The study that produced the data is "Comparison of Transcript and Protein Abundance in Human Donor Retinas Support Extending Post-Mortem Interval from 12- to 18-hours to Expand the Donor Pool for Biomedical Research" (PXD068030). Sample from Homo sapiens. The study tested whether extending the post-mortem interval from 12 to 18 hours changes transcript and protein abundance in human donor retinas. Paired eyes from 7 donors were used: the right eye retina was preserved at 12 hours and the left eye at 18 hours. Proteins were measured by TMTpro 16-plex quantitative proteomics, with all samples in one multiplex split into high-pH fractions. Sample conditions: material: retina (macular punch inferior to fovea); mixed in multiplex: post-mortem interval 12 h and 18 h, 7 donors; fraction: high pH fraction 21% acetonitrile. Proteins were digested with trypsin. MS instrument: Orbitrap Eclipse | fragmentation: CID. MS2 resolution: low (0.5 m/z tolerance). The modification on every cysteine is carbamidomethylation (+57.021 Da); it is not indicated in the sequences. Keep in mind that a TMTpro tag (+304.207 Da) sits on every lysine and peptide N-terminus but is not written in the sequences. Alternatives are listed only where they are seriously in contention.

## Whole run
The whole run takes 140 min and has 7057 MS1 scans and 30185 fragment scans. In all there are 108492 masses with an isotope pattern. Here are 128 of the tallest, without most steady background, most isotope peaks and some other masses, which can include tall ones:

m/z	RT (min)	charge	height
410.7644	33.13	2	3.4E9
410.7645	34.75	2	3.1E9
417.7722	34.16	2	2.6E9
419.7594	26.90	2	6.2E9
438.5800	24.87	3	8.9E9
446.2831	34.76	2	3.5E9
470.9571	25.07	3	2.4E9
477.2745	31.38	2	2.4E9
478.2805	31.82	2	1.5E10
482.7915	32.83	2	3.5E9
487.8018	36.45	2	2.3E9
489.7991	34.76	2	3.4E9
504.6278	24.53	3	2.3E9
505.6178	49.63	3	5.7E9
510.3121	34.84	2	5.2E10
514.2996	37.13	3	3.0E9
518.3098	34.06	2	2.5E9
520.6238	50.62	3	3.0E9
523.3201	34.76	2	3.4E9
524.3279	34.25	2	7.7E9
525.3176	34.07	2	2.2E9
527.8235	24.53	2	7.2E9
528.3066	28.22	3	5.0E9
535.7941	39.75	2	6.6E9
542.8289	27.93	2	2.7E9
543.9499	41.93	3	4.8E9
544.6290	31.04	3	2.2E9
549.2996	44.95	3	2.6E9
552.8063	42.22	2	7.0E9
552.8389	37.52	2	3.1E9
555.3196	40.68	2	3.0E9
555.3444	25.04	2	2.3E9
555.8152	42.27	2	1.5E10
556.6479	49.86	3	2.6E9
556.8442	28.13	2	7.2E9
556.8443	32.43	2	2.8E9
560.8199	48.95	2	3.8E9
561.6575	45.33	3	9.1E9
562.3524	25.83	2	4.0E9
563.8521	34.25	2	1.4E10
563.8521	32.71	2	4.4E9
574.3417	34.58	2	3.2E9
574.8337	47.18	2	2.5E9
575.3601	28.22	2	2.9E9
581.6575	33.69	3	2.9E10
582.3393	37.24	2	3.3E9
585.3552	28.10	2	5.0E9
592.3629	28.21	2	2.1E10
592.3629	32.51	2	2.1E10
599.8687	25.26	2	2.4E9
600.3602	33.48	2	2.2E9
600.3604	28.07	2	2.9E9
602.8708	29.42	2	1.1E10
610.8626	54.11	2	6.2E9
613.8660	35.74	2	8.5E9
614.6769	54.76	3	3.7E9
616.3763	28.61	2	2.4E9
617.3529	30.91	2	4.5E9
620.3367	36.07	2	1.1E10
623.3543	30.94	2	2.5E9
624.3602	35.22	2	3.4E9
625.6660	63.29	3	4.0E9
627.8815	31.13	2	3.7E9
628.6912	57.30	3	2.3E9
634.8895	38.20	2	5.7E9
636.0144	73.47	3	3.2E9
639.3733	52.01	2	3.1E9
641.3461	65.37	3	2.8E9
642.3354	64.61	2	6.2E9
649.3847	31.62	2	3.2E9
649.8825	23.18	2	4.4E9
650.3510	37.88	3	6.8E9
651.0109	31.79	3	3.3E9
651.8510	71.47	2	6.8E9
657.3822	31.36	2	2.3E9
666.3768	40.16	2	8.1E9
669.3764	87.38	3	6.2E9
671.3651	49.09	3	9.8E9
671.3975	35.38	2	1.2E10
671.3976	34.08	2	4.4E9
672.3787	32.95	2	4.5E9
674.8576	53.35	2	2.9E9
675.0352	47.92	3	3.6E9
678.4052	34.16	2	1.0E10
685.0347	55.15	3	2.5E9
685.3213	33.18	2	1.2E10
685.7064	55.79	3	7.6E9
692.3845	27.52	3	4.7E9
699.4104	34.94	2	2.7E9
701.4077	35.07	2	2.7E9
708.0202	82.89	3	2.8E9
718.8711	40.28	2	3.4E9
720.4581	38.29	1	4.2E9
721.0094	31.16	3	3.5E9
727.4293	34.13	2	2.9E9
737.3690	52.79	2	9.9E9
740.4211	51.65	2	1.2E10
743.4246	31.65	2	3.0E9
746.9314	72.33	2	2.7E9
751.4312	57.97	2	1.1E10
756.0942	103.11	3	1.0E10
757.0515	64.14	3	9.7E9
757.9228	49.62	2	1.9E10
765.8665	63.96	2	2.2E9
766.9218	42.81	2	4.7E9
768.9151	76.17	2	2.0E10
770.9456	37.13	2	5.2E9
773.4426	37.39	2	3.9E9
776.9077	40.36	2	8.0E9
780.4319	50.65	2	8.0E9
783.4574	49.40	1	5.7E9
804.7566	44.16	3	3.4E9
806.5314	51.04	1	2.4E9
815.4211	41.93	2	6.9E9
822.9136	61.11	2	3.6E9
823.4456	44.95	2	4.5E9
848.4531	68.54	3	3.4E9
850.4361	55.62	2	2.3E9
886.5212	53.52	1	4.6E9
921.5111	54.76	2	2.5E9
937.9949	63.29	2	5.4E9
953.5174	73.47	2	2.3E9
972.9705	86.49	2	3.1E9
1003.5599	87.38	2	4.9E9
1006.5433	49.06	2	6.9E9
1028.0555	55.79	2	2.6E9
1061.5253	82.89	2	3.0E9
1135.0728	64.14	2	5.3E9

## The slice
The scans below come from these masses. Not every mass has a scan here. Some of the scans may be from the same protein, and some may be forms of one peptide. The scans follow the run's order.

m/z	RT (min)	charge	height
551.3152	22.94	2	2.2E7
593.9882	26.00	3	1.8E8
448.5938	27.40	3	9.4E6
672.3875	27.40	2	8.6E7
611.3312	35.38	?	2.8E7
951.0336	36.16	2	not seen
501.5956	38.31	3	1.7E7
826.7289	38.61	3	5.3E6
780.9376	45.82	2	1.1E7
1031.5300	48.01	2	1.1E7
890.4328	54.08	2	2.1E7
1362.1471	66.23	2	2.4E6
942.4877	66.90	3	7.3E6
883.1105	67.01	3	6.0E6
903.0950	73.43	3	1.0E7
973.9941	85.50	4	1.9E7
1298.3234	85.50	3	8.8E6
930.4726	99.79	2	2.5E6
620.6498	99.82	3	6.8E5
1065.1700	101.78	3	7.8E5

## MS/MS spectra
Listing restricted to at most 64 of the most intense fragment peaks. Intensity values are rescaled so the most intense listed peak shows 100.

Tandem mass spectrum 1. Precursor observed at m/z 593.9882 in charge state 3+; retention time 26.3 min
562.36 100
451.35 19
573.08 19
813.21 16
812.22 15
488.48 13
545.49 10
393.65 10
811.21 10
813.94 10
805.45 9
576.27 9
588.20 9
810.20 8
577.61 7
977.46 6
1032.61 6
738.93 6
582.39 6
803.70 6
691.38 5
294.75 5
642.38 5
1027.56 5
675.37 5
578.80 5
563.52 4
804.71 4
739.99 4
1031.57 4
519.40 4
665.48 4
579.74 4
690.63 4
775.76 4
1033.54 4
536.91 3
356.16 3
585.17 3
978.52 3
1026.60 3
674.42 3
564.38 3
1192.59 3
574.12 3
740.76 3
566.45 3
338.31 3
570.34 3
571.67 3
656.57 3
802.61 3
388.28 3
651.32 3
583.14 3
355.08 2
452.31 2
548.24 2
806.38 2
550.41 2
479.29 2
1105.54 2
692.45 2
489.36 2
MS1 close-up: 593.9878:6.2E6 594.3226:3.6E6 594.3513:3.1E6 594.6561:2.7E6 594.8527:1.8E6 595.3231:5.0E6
Assignments: y1 (451.35); y3 (675.37); y6++ (488.48); b2 (519.40); b3 (576.27); b5 (805.45); b7 (977.46); b8 (1105.54); b9 (1192.59); b10++ (665.48); y2-H2O (570.34); y1 13C (452.31); b5 13C (806.38); b7 13C (978.52)
Best match: TIGNN[Deamidated]GDQSHK
Estimated confidence: tentative, 50%
Other contenders: TIGN[Deamidated]NGDQSHK - tentative, 45%

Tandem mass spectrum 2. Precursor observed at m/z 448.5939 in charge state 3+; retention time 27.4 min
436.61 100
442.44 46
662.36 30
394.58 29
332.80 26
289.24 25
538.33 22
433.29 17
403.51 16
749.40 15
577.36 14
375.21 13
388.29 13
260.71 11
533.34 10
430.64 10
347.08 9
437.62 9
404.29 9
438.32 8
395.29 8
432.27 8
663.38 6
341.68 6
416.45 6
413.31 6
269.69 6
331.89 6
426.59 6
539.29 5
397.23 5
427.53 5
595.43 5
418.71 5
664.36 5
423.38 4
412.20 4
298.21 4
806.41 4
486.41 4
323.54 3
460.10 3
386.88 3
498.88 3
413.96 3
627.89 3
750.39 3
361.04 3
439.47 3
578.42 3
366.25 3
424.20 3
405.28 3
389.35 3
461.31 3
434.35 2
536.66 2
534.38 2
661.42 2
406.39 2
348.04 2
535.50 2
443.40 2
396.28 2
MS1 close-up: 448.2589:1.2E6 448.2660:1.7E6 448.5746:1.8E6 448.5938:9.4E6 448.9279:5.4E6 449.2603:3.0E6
Assignments: y2 (538.33); y3 (595.43); y4++ (341.68); b2 (533.34); b3 (662.36); b4 (749.40); b4++ (375.21); b5 (806.41); y1-H2O (433.29); y3-H2O (577.36); y4-H2O++ (332.80); precursor-H2O+++ (442.44); b2 13C (534.38); y2 13C (539.29); b3 13C (663.38); b4 13C (750.39)
Best match: VEESGSK
Estimated confidence: confident, 99%

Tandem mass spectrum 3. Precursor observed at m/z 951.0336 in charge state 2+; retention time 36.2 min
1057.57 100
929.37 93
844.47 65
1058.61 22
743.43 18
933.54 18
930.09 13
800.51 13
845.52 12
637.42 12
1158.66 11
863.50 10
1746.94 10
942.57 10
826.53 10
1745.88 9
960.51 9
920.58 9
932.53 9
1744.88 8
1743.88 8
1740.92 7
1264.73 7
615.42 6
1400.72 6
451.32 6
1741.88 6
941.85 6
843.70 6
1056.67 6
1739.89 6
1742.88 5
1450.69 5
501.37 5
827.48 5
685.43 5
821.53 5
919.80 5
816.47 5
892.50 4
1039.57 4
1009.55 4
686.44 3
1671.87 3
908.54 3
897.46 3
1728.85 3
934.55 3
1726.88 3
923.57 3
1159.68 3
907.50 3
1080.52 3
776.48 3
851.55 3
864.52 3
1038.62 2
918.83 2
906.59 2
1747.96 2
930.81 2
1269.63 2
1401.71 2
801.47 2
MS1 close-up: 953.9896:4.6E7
Assignments: y1 (451.32); y3 (637.42); y5 (863.50); y6 (960.51); y7 (1057.57); y8 (1158.66); y10 (1400.72); b2 (501.37); b3 (615.42); b4 (743.43); b5 (844.47); b7 (1038.62); b9 (1264.73); b11 (1450.69); y7-H2O (1039.57); y9-NH3 (1269.63); b5-H2O (826.53); b6-H2O (923.57); a5 (816.47); y5 13C (864.52); y7 13C (1058.61); y8 13C (1159.68); y10 13C (1401.71)
Best match: PVNQTPPPEGEK
Estimated confidence: confident, 99%

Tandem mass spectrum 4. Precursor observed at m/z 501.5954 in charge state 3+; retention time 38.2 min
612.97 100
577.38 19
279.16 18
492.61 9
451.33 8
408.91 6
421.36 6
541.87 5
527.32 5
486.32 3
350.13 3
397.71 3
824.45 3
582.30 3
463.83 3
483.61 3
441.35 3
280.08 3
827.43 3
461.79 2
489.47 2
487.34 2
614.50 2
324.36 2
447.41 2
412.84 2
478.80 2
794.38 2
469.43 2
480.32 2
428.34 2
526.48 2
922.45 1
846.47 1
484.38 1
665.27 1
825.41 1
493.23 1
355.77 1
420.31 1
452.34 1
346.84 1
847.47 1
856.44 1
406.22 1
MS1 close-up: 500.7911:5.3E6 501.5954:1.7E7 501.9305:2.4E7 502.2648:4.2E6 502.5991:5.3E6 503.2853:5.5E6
Assignments: y2 (279.16); y3 (350.13); y4 (421.36); b5++ (492.61); b6++ (541.87); b7++ (577.38); b8++ (612.97)
Best match: EHFQHVAAPY
Estimated confidence: confident, 99%

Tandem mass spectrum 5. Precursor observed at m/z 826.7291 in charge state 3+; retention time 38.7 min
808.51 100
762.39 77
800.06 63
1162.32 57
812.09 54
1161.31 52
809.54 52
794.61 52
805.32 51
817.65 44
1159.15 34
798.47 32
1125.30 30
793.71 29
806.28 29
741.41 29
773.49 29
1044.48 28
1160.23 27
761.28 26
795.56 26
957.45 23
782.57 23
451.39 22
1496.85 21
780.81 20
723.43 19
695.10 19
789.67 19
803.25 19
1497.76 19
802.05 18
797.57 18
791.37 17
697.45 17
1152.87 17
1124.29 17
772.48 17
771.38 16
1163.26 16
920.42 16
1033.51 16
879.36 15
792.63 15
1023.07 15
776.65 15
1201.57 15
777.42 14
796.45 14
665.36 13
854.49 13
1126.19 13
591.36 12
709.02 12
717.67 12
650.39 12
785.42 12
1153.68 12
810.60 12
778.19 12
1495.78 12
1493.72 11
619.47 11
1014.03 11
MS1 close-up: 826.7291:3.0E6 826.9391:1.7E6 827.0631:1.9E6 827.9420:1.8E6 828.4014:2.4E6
Assignments: y1 (451.39); y3 (771.38); y5 (957.45); y6 (1044.48); y7++ (591.36); y9++ (723.43); y11++ (808.51); y15++ (1023.07); b3 (665.36); b4 (762.39); b6 (920.42); b7 (1033.51); b11++ (761.28); b13++ (854.49); b10-H2O++ (709.02)
Best match: EACPTGLYTHSGECCK
Estimated confidence: confident, 99%

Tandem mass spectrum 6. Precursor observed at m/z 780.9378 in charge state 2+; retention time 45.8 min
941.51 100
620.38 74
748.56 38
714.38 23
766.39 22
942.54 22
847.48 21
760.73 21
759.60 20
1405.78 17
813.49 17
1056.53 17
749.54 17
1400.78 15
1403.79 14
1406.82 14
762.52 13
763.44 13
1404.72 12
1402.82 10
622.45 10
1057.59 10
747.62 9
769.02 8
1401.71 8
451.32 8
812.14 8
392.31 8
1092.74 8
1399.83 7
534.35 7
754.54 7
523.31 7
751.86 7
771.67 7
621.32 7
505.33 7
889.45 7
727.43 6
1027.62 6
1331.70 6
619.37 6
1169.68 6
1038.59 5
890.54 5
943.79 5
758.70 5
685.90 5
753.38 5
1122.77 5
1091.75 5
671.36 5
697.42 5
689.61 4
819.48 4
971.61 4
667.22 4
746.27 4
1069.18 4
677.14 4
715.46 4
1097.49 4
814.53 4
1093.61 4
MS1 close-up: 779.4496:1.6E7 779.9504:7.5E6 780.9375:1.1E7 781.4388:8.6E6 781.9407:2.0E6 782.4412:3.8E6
Assignments: y7 (714.38); y8 (813.49); y10 (941.51); y11 (1056.53); y12 (1169.68); b1 (392.31); b2 (505.33); b3 (620.38); b5 (748.56); b6 (847.48); y7-NH3 (697.42); y11-H2O (1038.59); a6 (819.48); b3 13C (621.32); y7 13C (715.46); b5 13C (749.54); y8 13C (814.53); y10 13C (942.54)
Best match: SLN[Deamidated]GAVPLGSNAR
Estimated confidence: confident, 98%

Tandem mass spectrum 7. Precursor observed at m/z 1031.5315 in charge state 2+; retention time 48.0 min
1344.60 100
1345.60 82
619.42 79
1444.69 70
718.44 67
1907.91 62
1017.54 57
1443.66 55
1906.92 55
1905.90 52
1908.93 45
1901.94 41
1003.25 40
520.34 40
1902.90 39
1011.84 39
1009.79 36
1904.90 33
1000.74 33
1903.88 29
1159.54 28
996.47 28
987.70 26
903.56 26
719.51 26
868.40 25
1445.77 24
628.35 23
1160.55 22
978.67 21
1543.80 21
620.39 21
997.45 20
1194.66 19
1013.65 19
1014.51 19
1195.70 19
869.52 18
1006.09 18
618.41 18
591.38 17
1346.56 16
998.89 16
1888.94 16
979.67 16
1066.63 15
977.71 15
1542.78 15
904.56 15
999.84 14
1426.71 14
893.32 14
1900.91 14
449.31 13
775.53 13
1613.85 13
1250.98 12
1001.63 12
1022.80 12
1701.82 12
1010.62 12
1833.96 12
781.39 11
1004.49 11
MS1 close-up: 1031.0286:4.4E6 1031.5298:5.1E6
Assignments: y5 (618.41); y6 (781.39); y7 (868.40); y8 (996.47); y9 (1159.54); y11 (1344.60); y12 (1443.66); y13 (1542.78); y14 (1613.85); b2 (449.31); b3 (520.34); b4 (619.42); b5 (718.44); b6 (775.53); b7 (903.56); b8 (1066.63); b9 (1194.66); b11 (1444.69); b11-H2O (1426.71); a4 (591.38); precursor-H2O++ (1022.80); b4 13C (620.39); b5 13C (719.51); b7 13C (904.56); y8 13C (997.45); y9 13C (1160.55); b9 13C (1195.70); y11 13C (1345.60); b11 13C (1445.77)
Best match: GSAVVGQYQSYSEQVR
Estimated confidence: confident, 99%

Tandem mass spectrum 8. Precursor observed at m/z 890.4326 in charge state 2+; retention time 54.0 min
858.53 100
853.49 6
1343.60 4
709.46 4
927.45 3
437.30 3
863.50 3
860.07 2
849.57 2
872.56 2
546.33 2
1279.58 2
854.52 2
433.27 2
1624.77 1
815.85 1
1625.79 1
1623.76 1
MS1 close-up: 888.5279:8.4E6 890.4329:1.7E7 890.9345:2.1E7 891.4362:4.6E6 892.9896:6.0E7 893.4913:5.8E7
Assignments: y3 (437.30); y7 (853.49); b5 (927.45); b9 (1343.60); y7 13C (854.52)
Best match: SLCM[Oxidation]DTSLDVYR
Estimated confidence: tentative, 60%

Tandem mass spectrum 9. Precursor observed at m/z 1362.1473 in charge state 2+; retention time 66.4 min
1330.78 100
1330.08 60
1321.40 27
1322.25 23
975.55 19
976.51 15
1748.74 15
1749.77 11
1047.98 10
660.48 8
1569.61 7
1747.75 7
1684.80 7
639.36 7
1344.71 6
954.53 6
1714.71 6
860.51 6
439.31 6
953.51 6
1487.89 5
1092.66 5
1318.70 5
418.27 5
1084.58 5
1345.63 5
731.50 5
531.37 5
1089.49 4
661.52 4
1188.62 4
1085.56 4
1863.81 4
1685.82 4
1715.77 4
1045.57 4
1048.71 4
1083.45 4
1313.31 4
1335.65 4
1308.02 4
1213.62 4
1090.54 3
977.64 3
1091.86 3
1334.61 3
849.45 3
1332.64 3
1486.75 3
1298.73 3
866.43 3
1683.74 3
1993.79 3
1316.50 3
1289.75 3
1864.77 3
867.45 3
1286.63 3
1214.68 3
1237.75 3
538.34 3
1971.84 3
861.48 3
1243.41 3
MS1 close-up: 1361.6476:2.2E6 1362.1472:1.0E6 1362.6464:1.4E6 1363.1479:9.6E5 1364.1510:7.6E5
Assignments: y3 (439.31); y4 (538.34); y5 (639.36); y7 (866.43); y8 (953.51); y9 (1084.58); y12 (1486.75); y14 (1747.75); b1 (418.27); b2 (531.37); b3 (660.48); b4 (731.50); b5 (860.51); b6 (975.55); b7 (1089.49); y7-NH3 (849.45); b9-H2O (1332.64); b3 13C (661.52); b5 13C (861.48); y9 13C (1085.56); b7 13C (1090.54)
Best match: LIEAEDNM[Oxidation]NCQMSNITVTYR isolated at M+1
Estimated confidence: tentative, 60%
Other contenders: LIEAEDNMNCQM[Oxidation]SNITVTYR isolated at M+1 - doubtful, 15%; LIEAEDN[Deamidated]M[Oxidation]NCQMSNITVTYR - doubtful, 5%; LIEAEDNM[Oxidation]NCQMSN[Deamidated]ITVTYR - doubtful, 5%

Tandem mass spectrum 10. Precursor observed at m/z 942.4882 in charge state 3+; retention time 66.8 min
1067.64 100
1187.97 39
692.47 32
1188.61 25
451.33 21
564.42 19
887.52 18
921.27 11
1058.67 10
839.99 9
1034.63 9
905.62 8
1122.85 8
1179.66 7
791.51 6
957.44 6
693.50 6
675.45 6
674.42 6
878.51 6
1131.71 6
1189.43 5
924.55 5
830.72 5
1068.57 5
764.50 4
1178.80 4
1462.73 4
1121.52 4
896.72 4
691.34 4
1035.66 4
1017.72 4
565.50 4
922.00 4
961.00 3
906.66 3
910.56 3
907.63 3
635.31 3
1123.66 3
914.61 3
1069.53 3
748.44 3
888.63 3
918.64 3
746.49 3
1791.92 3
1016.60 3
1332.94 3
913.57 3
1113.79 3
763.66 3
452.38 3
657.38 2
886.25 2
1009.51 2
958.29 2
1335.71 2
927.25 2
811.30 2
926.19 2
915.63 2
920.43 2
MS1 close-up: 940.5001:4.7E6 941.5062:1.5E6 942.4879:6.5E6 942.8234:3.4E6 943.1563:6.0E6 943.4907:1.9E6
Assignments: y1 (451.33); y2 (564.42); y3 (692.47); y5 (905.62); y6 (1034.63); b4 (635.31); b8 (957.44); b13 (1462.73); b15++ (839.99); b16 (1791.92); b17++ (961.00); b21++ (1187.97); y3-NH3 (675.45); y6-H2O (1016.60); b12-H2O++ (657.38); b20-H2O++ (1122.85); b16-H2O++ or y5-H2O (887.52); b19++ or y17++ (1067.64); y1 13C (452.38); y2 13C (565.50); y3 13C (693.50); y5 13C (906.66); b8 13C (958.29); y6 13C (1035.66)
Best match: DAGSGPPATEGSMDTLENVQLK
Estimated confidence: confident, 99%

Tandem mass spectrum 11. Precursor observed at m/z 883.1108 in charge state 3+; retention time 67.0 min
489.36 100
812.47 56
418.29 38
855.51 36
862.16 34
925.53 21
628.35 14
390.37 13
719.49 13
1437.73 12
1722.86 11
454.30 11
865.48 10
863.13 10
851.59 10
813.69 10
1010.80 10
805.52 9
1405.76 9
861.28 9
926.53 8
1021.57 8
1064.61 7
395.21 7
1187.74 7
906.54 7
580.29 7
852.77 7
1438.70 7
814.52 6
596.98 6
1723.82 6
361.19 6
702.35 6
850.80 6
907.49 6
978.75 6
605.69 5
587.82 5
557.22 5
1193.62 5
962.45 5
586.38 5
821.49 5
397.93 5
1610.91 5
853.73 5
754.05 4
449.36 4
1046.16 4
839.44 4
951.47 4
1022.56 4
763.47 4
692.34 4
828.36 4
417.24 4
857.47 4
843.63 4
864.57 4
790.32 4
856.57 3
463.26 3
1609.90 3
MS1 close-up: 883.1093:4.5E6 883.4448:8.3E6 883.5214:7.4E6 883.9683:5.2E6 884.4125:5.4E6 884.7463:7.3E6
Assignments: y3 (417.24); y6 (692.34); y7 (821.49); y9 (1021.57); y11 (1193.62); y13 (1437.73); y13++ (719.49); y16 (1722.86); y16++ (862.16); y19++ (1010.80); y20++ (1046.16); b2 (557.22); b3 (628.35); b5 (812.47); b6 (925.53); b6++ (463.26); b14++ (857.47); b16++ (978.75); b6-H2O++ (454.30); b6 13C (926.53); y13 13C (1438.70); y16 13C (1723.82)
Best match: DHAPSIPTSPFGDSLESSTELR
Estimated confidence: confident, 99%

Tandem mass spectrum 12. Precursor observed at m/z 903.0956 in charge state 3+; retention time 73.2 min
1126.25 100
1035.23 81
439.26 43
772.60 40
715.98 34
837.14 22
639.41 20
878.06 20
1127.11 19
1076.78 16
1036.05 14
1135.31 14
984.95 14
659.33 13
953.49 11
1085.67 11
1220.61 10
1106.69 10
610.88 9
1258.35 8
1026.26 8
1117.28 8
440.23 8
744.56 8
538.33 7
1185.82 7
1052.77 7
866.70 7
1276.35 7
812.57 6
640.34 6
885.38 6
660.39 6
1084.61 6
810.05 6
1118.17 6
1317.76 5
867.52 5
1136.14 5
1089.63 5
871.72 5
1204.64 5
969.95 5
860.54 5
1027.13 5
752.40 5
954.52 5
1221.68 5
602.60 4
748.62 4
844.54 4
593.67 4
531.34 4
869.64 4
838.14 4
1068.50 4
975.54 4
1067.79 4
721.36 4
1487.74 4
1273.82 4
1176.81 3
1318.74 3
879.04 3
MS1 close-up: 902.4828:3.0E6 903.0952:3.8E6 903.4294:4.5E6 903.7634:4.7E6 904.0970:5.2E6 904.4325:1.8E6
Assignments: y3 (439.26); y4 (538.33); y5 (639.41); y6 (752.40); y8 (953.49); y9 (1084.61); y12 (1487.74); y12++ (744.56); y13++ (810.05); b2 (531.34); b5 (860.54); b6 (975.54); b7 (1089.63); b8 (1220.61); b8++ (610.88); b11++ (812.57); b12++ (878.06); b15++ (1035.23); b16++ (1085.67); b17++ (1135.31); b9-H2O (1317.76); b16-H2O++ (1076.78); b17-H2O++ (1126.25); b19-H2O++ (1258.35); y3 13C (440.23); y5 13C (640.34); y8 13C (954.52); b8 13C (1221.68)
Best match: LIEAEDNMN[Deamidated]CQMSNITVTYR
Estimated confidence: fairly confident, 85%
Other contenders: LIEAEDNMNCQ[Deamidated]MSNITVTYR - doubtful, 10%

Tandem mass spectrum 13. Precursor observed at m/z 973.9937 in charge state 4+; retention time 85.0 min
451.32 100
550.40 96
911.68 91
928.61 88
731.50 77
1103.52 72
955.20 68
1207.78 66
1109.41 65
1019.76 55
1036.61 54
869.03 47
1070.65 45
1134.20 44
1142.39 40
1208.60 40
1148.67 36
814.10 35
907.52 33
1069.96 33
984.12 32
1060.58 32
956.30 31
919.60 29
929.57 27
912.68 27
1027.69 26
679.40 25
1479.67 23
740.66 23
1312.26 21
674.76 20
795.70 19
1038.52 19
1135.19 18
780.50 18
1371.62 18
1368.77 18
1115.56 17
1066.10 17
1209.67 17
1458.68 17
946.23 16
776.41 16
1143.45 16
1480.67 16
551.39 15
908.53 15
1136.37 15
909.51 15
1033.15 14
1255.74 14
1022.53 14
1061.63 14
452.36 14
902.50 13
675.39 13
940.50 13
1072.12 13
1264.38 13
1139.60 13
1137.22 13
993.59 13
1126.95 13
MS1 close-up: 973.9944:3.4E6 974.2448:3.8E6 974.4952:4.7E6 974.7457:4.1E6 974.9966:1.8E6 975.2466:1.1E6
Assignments: y1 (451.32); y2 (550.40); y3 (679.40); y4 (780.50); y6 (1038.52); y7 (1139.60); y14++ (911.68); y15++ (955.20); y16++ (1019.76); y17++ (1069.96); y18++ (1134.20); y19++ (1207.78); y20++ (1264.38); b4 (675.39); b5 (776.41); b6 (907.52); b7 (1022.53); b12 (1479.67); b15++ (928.61); b17++ (1036.61); y15-H2O++ (946.23); b15-H2O++ (919.60); b16-H2O++ (984.12); b17-H2O++ (1027.69); b23-H2O++ (1312.26); b24-H2O++ (1368.77); y1 13C (452.36); y2 13C (551.39); b6 13C (908.53); b12 13C (1480.67)
Best match: ELAGTMDGEGTLFQTESPQSGSILTEETEVK
Estimated confidence: confident, 99%

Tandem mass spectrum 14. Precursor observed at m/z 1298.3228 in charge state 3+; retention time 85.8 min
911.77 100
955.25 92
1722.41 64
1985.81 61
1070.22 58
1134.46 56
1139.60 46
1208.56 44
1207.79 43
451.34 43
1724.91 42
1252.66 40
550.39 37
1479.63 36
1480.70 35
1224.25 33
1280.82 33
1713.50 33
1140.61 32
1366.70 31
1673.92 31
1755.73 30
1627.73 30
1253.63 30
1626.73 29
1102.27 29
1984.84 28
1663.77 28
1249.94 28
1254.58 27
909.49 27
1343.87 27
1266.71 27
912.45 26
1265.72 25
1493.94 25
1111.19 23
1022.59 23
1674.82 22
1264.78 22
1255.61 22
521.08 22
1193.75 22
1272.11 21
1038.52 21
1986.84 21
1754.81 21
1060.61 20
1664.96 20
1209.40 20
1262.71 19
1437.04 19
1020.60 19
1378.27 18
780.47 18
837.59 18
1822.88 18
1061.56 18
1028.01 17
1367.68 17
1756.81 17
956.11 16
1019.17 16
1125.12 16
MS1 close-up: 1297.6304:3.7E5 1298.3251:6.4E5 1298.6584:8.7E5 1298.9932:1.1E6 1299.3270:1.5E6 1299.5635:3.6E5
Same neutral mass as scan 13, in a different charge state. The peaks in common include scan 13's y4, y6, y7, y14++, y15++, y17++, y18++ and y19++.
Assignments: y1 (451.34); y2 (550.39); y4 (780.47); y5 (909.49); y6 (1038.52); y7 (1139.60); y8 (1252.66); y13 (1724.91); y14++ (911.77); y15++ (955.25); y17++ (1070.22); y18++ (1134.46); y19++ (1207.79); y25++ (1493.94); y29++ (1673.92); b7 (1022.59); b9 (1208.56); b10 (1265.72); b11 (1366.70); b12 (1479.63); b13 (1626.73); b14 (1754.81); b16 (1984.84); y6-H2O (1020.60); y18-H2O++ (1125.12); b29-H2O++ or b29-NH3++ (1663.77); y7 13C (1140.61); b9 13C (1209.40); y8 13C (1253.63); b11 13C (1367.68); b12 13C (1480.70); b13 13C (1627.73)
Best match: ELAGTMDGEGTLFQTESPQSGSILTEETEVK
Estimated confidence: confident, 99%

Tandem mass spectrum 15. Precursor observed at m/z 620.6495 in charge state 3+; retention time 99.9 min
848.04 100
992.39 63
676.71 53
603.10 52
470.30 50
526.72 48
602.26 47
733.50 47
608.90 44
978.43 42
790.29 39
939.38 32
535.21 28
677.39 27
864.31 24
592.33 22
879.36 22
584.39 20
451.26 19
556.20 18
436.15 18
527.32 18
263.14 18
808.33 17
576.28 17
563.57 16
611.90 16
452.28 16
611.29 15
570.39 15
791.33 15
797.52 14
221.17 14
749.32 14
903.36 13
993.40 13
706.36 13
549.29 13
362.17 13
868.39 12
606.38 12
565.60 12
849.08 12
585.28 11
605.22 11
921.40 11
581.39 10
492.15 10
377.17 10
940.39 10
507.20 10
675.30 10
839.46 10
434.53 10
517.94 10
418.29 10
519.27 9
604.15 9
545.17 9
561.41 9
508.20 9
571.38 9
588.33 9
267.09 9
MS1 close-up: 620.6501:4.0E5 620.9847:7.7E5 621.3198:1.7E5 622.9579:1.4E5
Assignments: y2 (267.09); y7 (808.33); y9 (992.39); b1 (418.29); b2 (581.39); b5 (868.39); b6 (939.38); b6++ (470.30); b7++ (526.72); b8++ (584.39); b10++ (676.71); b11++ (733.50); b12++ (797.52); b13++ (848.04); y6-H2O (675.30); y8 or b6-H2O (921.40); b6 13C (940.39); y9 13C (993.40)
Best match: LYGDDALDNALQTF
Estimated confidence: confident, 99%

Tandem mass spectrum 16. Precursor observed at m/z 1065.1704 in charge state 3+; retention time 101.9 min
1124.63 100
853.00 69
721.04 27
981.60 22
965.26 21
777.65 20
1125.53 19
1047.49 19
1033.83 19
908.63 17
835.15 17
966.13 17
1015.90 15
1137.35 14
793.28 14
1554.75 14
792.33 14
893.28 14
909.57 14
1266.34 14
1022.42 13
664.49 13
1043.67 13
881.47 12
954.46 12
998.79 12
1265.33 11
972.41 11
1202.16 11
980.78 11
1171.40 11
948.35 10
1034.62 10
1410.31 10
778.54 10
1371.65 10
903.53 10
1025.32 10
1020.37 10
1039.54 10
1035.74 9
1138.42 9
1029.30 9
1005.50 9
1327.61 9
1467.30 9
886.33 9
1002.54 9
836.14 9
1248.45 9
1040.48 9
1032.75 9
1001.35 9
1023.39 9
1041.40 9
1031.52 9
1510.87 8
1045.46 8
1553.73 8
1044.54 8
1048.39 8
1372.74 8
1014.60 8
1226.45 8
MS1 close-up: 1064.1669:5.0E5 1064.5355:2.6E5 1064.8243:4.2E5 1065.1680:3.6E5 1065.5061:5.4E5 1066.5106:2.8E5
Assignments: y6 (792.33); y7 (893.28); y8 (1022.42); y9 (1137.35); y10 (1265.33); b6 (954.46); b9 (1327.61); b11 (1553.73); b12++ (835.15); b13++ (908.63); y10-NH3 (1248.45); y8 13C (1023.39); y9 13C (1138.42)
Best match: VSSNYVDEELLDFLQDETCQQNSR
Estimated confidence: fairly confident, 90%

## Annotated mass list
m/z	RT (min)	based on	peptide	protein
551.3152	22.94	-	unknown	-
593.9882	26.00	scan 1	TIGNN[Deamidated]GDQSHK (site uncertain)	DHRS7
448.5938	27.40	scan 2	VEESGSK	PBXIP1
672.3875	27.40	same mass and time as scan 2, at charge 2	VEESGSK	PBXIP1
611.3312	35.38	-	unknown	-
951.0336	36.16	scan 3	PVNQTPPPEGEK	NGFR
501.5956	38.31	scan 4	EHFQHVAAPY	ADNP
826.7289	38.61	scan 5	EACPTGLYTHSGECCK	NGFR
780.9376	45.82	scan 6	SLN[Deamidated]GAVPLGSNAR	ADNP
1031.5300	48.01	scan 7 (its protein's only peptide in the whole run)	GSAVVGQYQSYSEQVR	H6PD (rests on one peptide)
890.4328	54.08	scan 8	SLCM[Oxidation]DTSLDVYR (uncertain)	DHRS7, if the peptide is right
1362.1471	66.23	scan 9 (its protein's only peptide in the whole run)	LIEAEDNM[Oxidation]NCQMSNITVTYR isolated at M+1 (modification uncertain)	SNRPD3 (rests on one peptide)
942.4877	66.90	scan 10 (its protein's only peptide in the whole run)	DAGSGPPATEGSMDTLENVQLK	TSPYL5 (rests on one peptide)
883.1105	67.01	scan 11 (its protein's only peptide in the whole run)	DHAPSIPTSPFGDSLESSTELR	MTCL1 (rests on one peptide)
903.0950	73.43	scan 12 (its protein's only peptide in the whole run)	LIEAEDNMN[Deamidated]CQMSNITVTYR (site uncertain)	SNRPD3 (rests on one peptide)
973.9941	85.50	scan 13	ELAGTMDGEGTLFQTESPQSGSILTEETEVK	PBXIP1
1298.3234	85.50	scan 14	ELAGTMDGEGTLFQTESPQSGSILTEETEVK	PBXIP1
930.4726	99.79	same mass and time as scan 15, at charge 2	LYGDDALDNALQTF	XPO7
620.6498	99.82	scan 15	LYGDDALDNALQTF	XPO7
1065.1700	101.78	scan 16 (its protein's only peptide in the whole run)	VSSNYVDEELLDFLQDETCQQNSR	KIAA0232 (rests on one peptide)

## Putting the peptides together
- Scans 2, 13 and 14: 2 peptides of Pre-B-cell leukemia transcription factor-interacting protein 1 (PBXIP1, Q96AQ6). These scans cover residues 51-81 and 524-530 of its 731 residues.
- Scans 3 and 5: 2 peptides of Tumor necrosis factor receptor superfamily member 16 (NGFR, P08138). These scans cover residues 30-45 and 289-300 of its 427 residues.
- Scans 4 and 6: 2 peptides of Activity-dependent neuroprotector homeobox protein (ADNP, Q9H2P0). These scans cover residues 187-196 and 204-216 of its 1102 residues.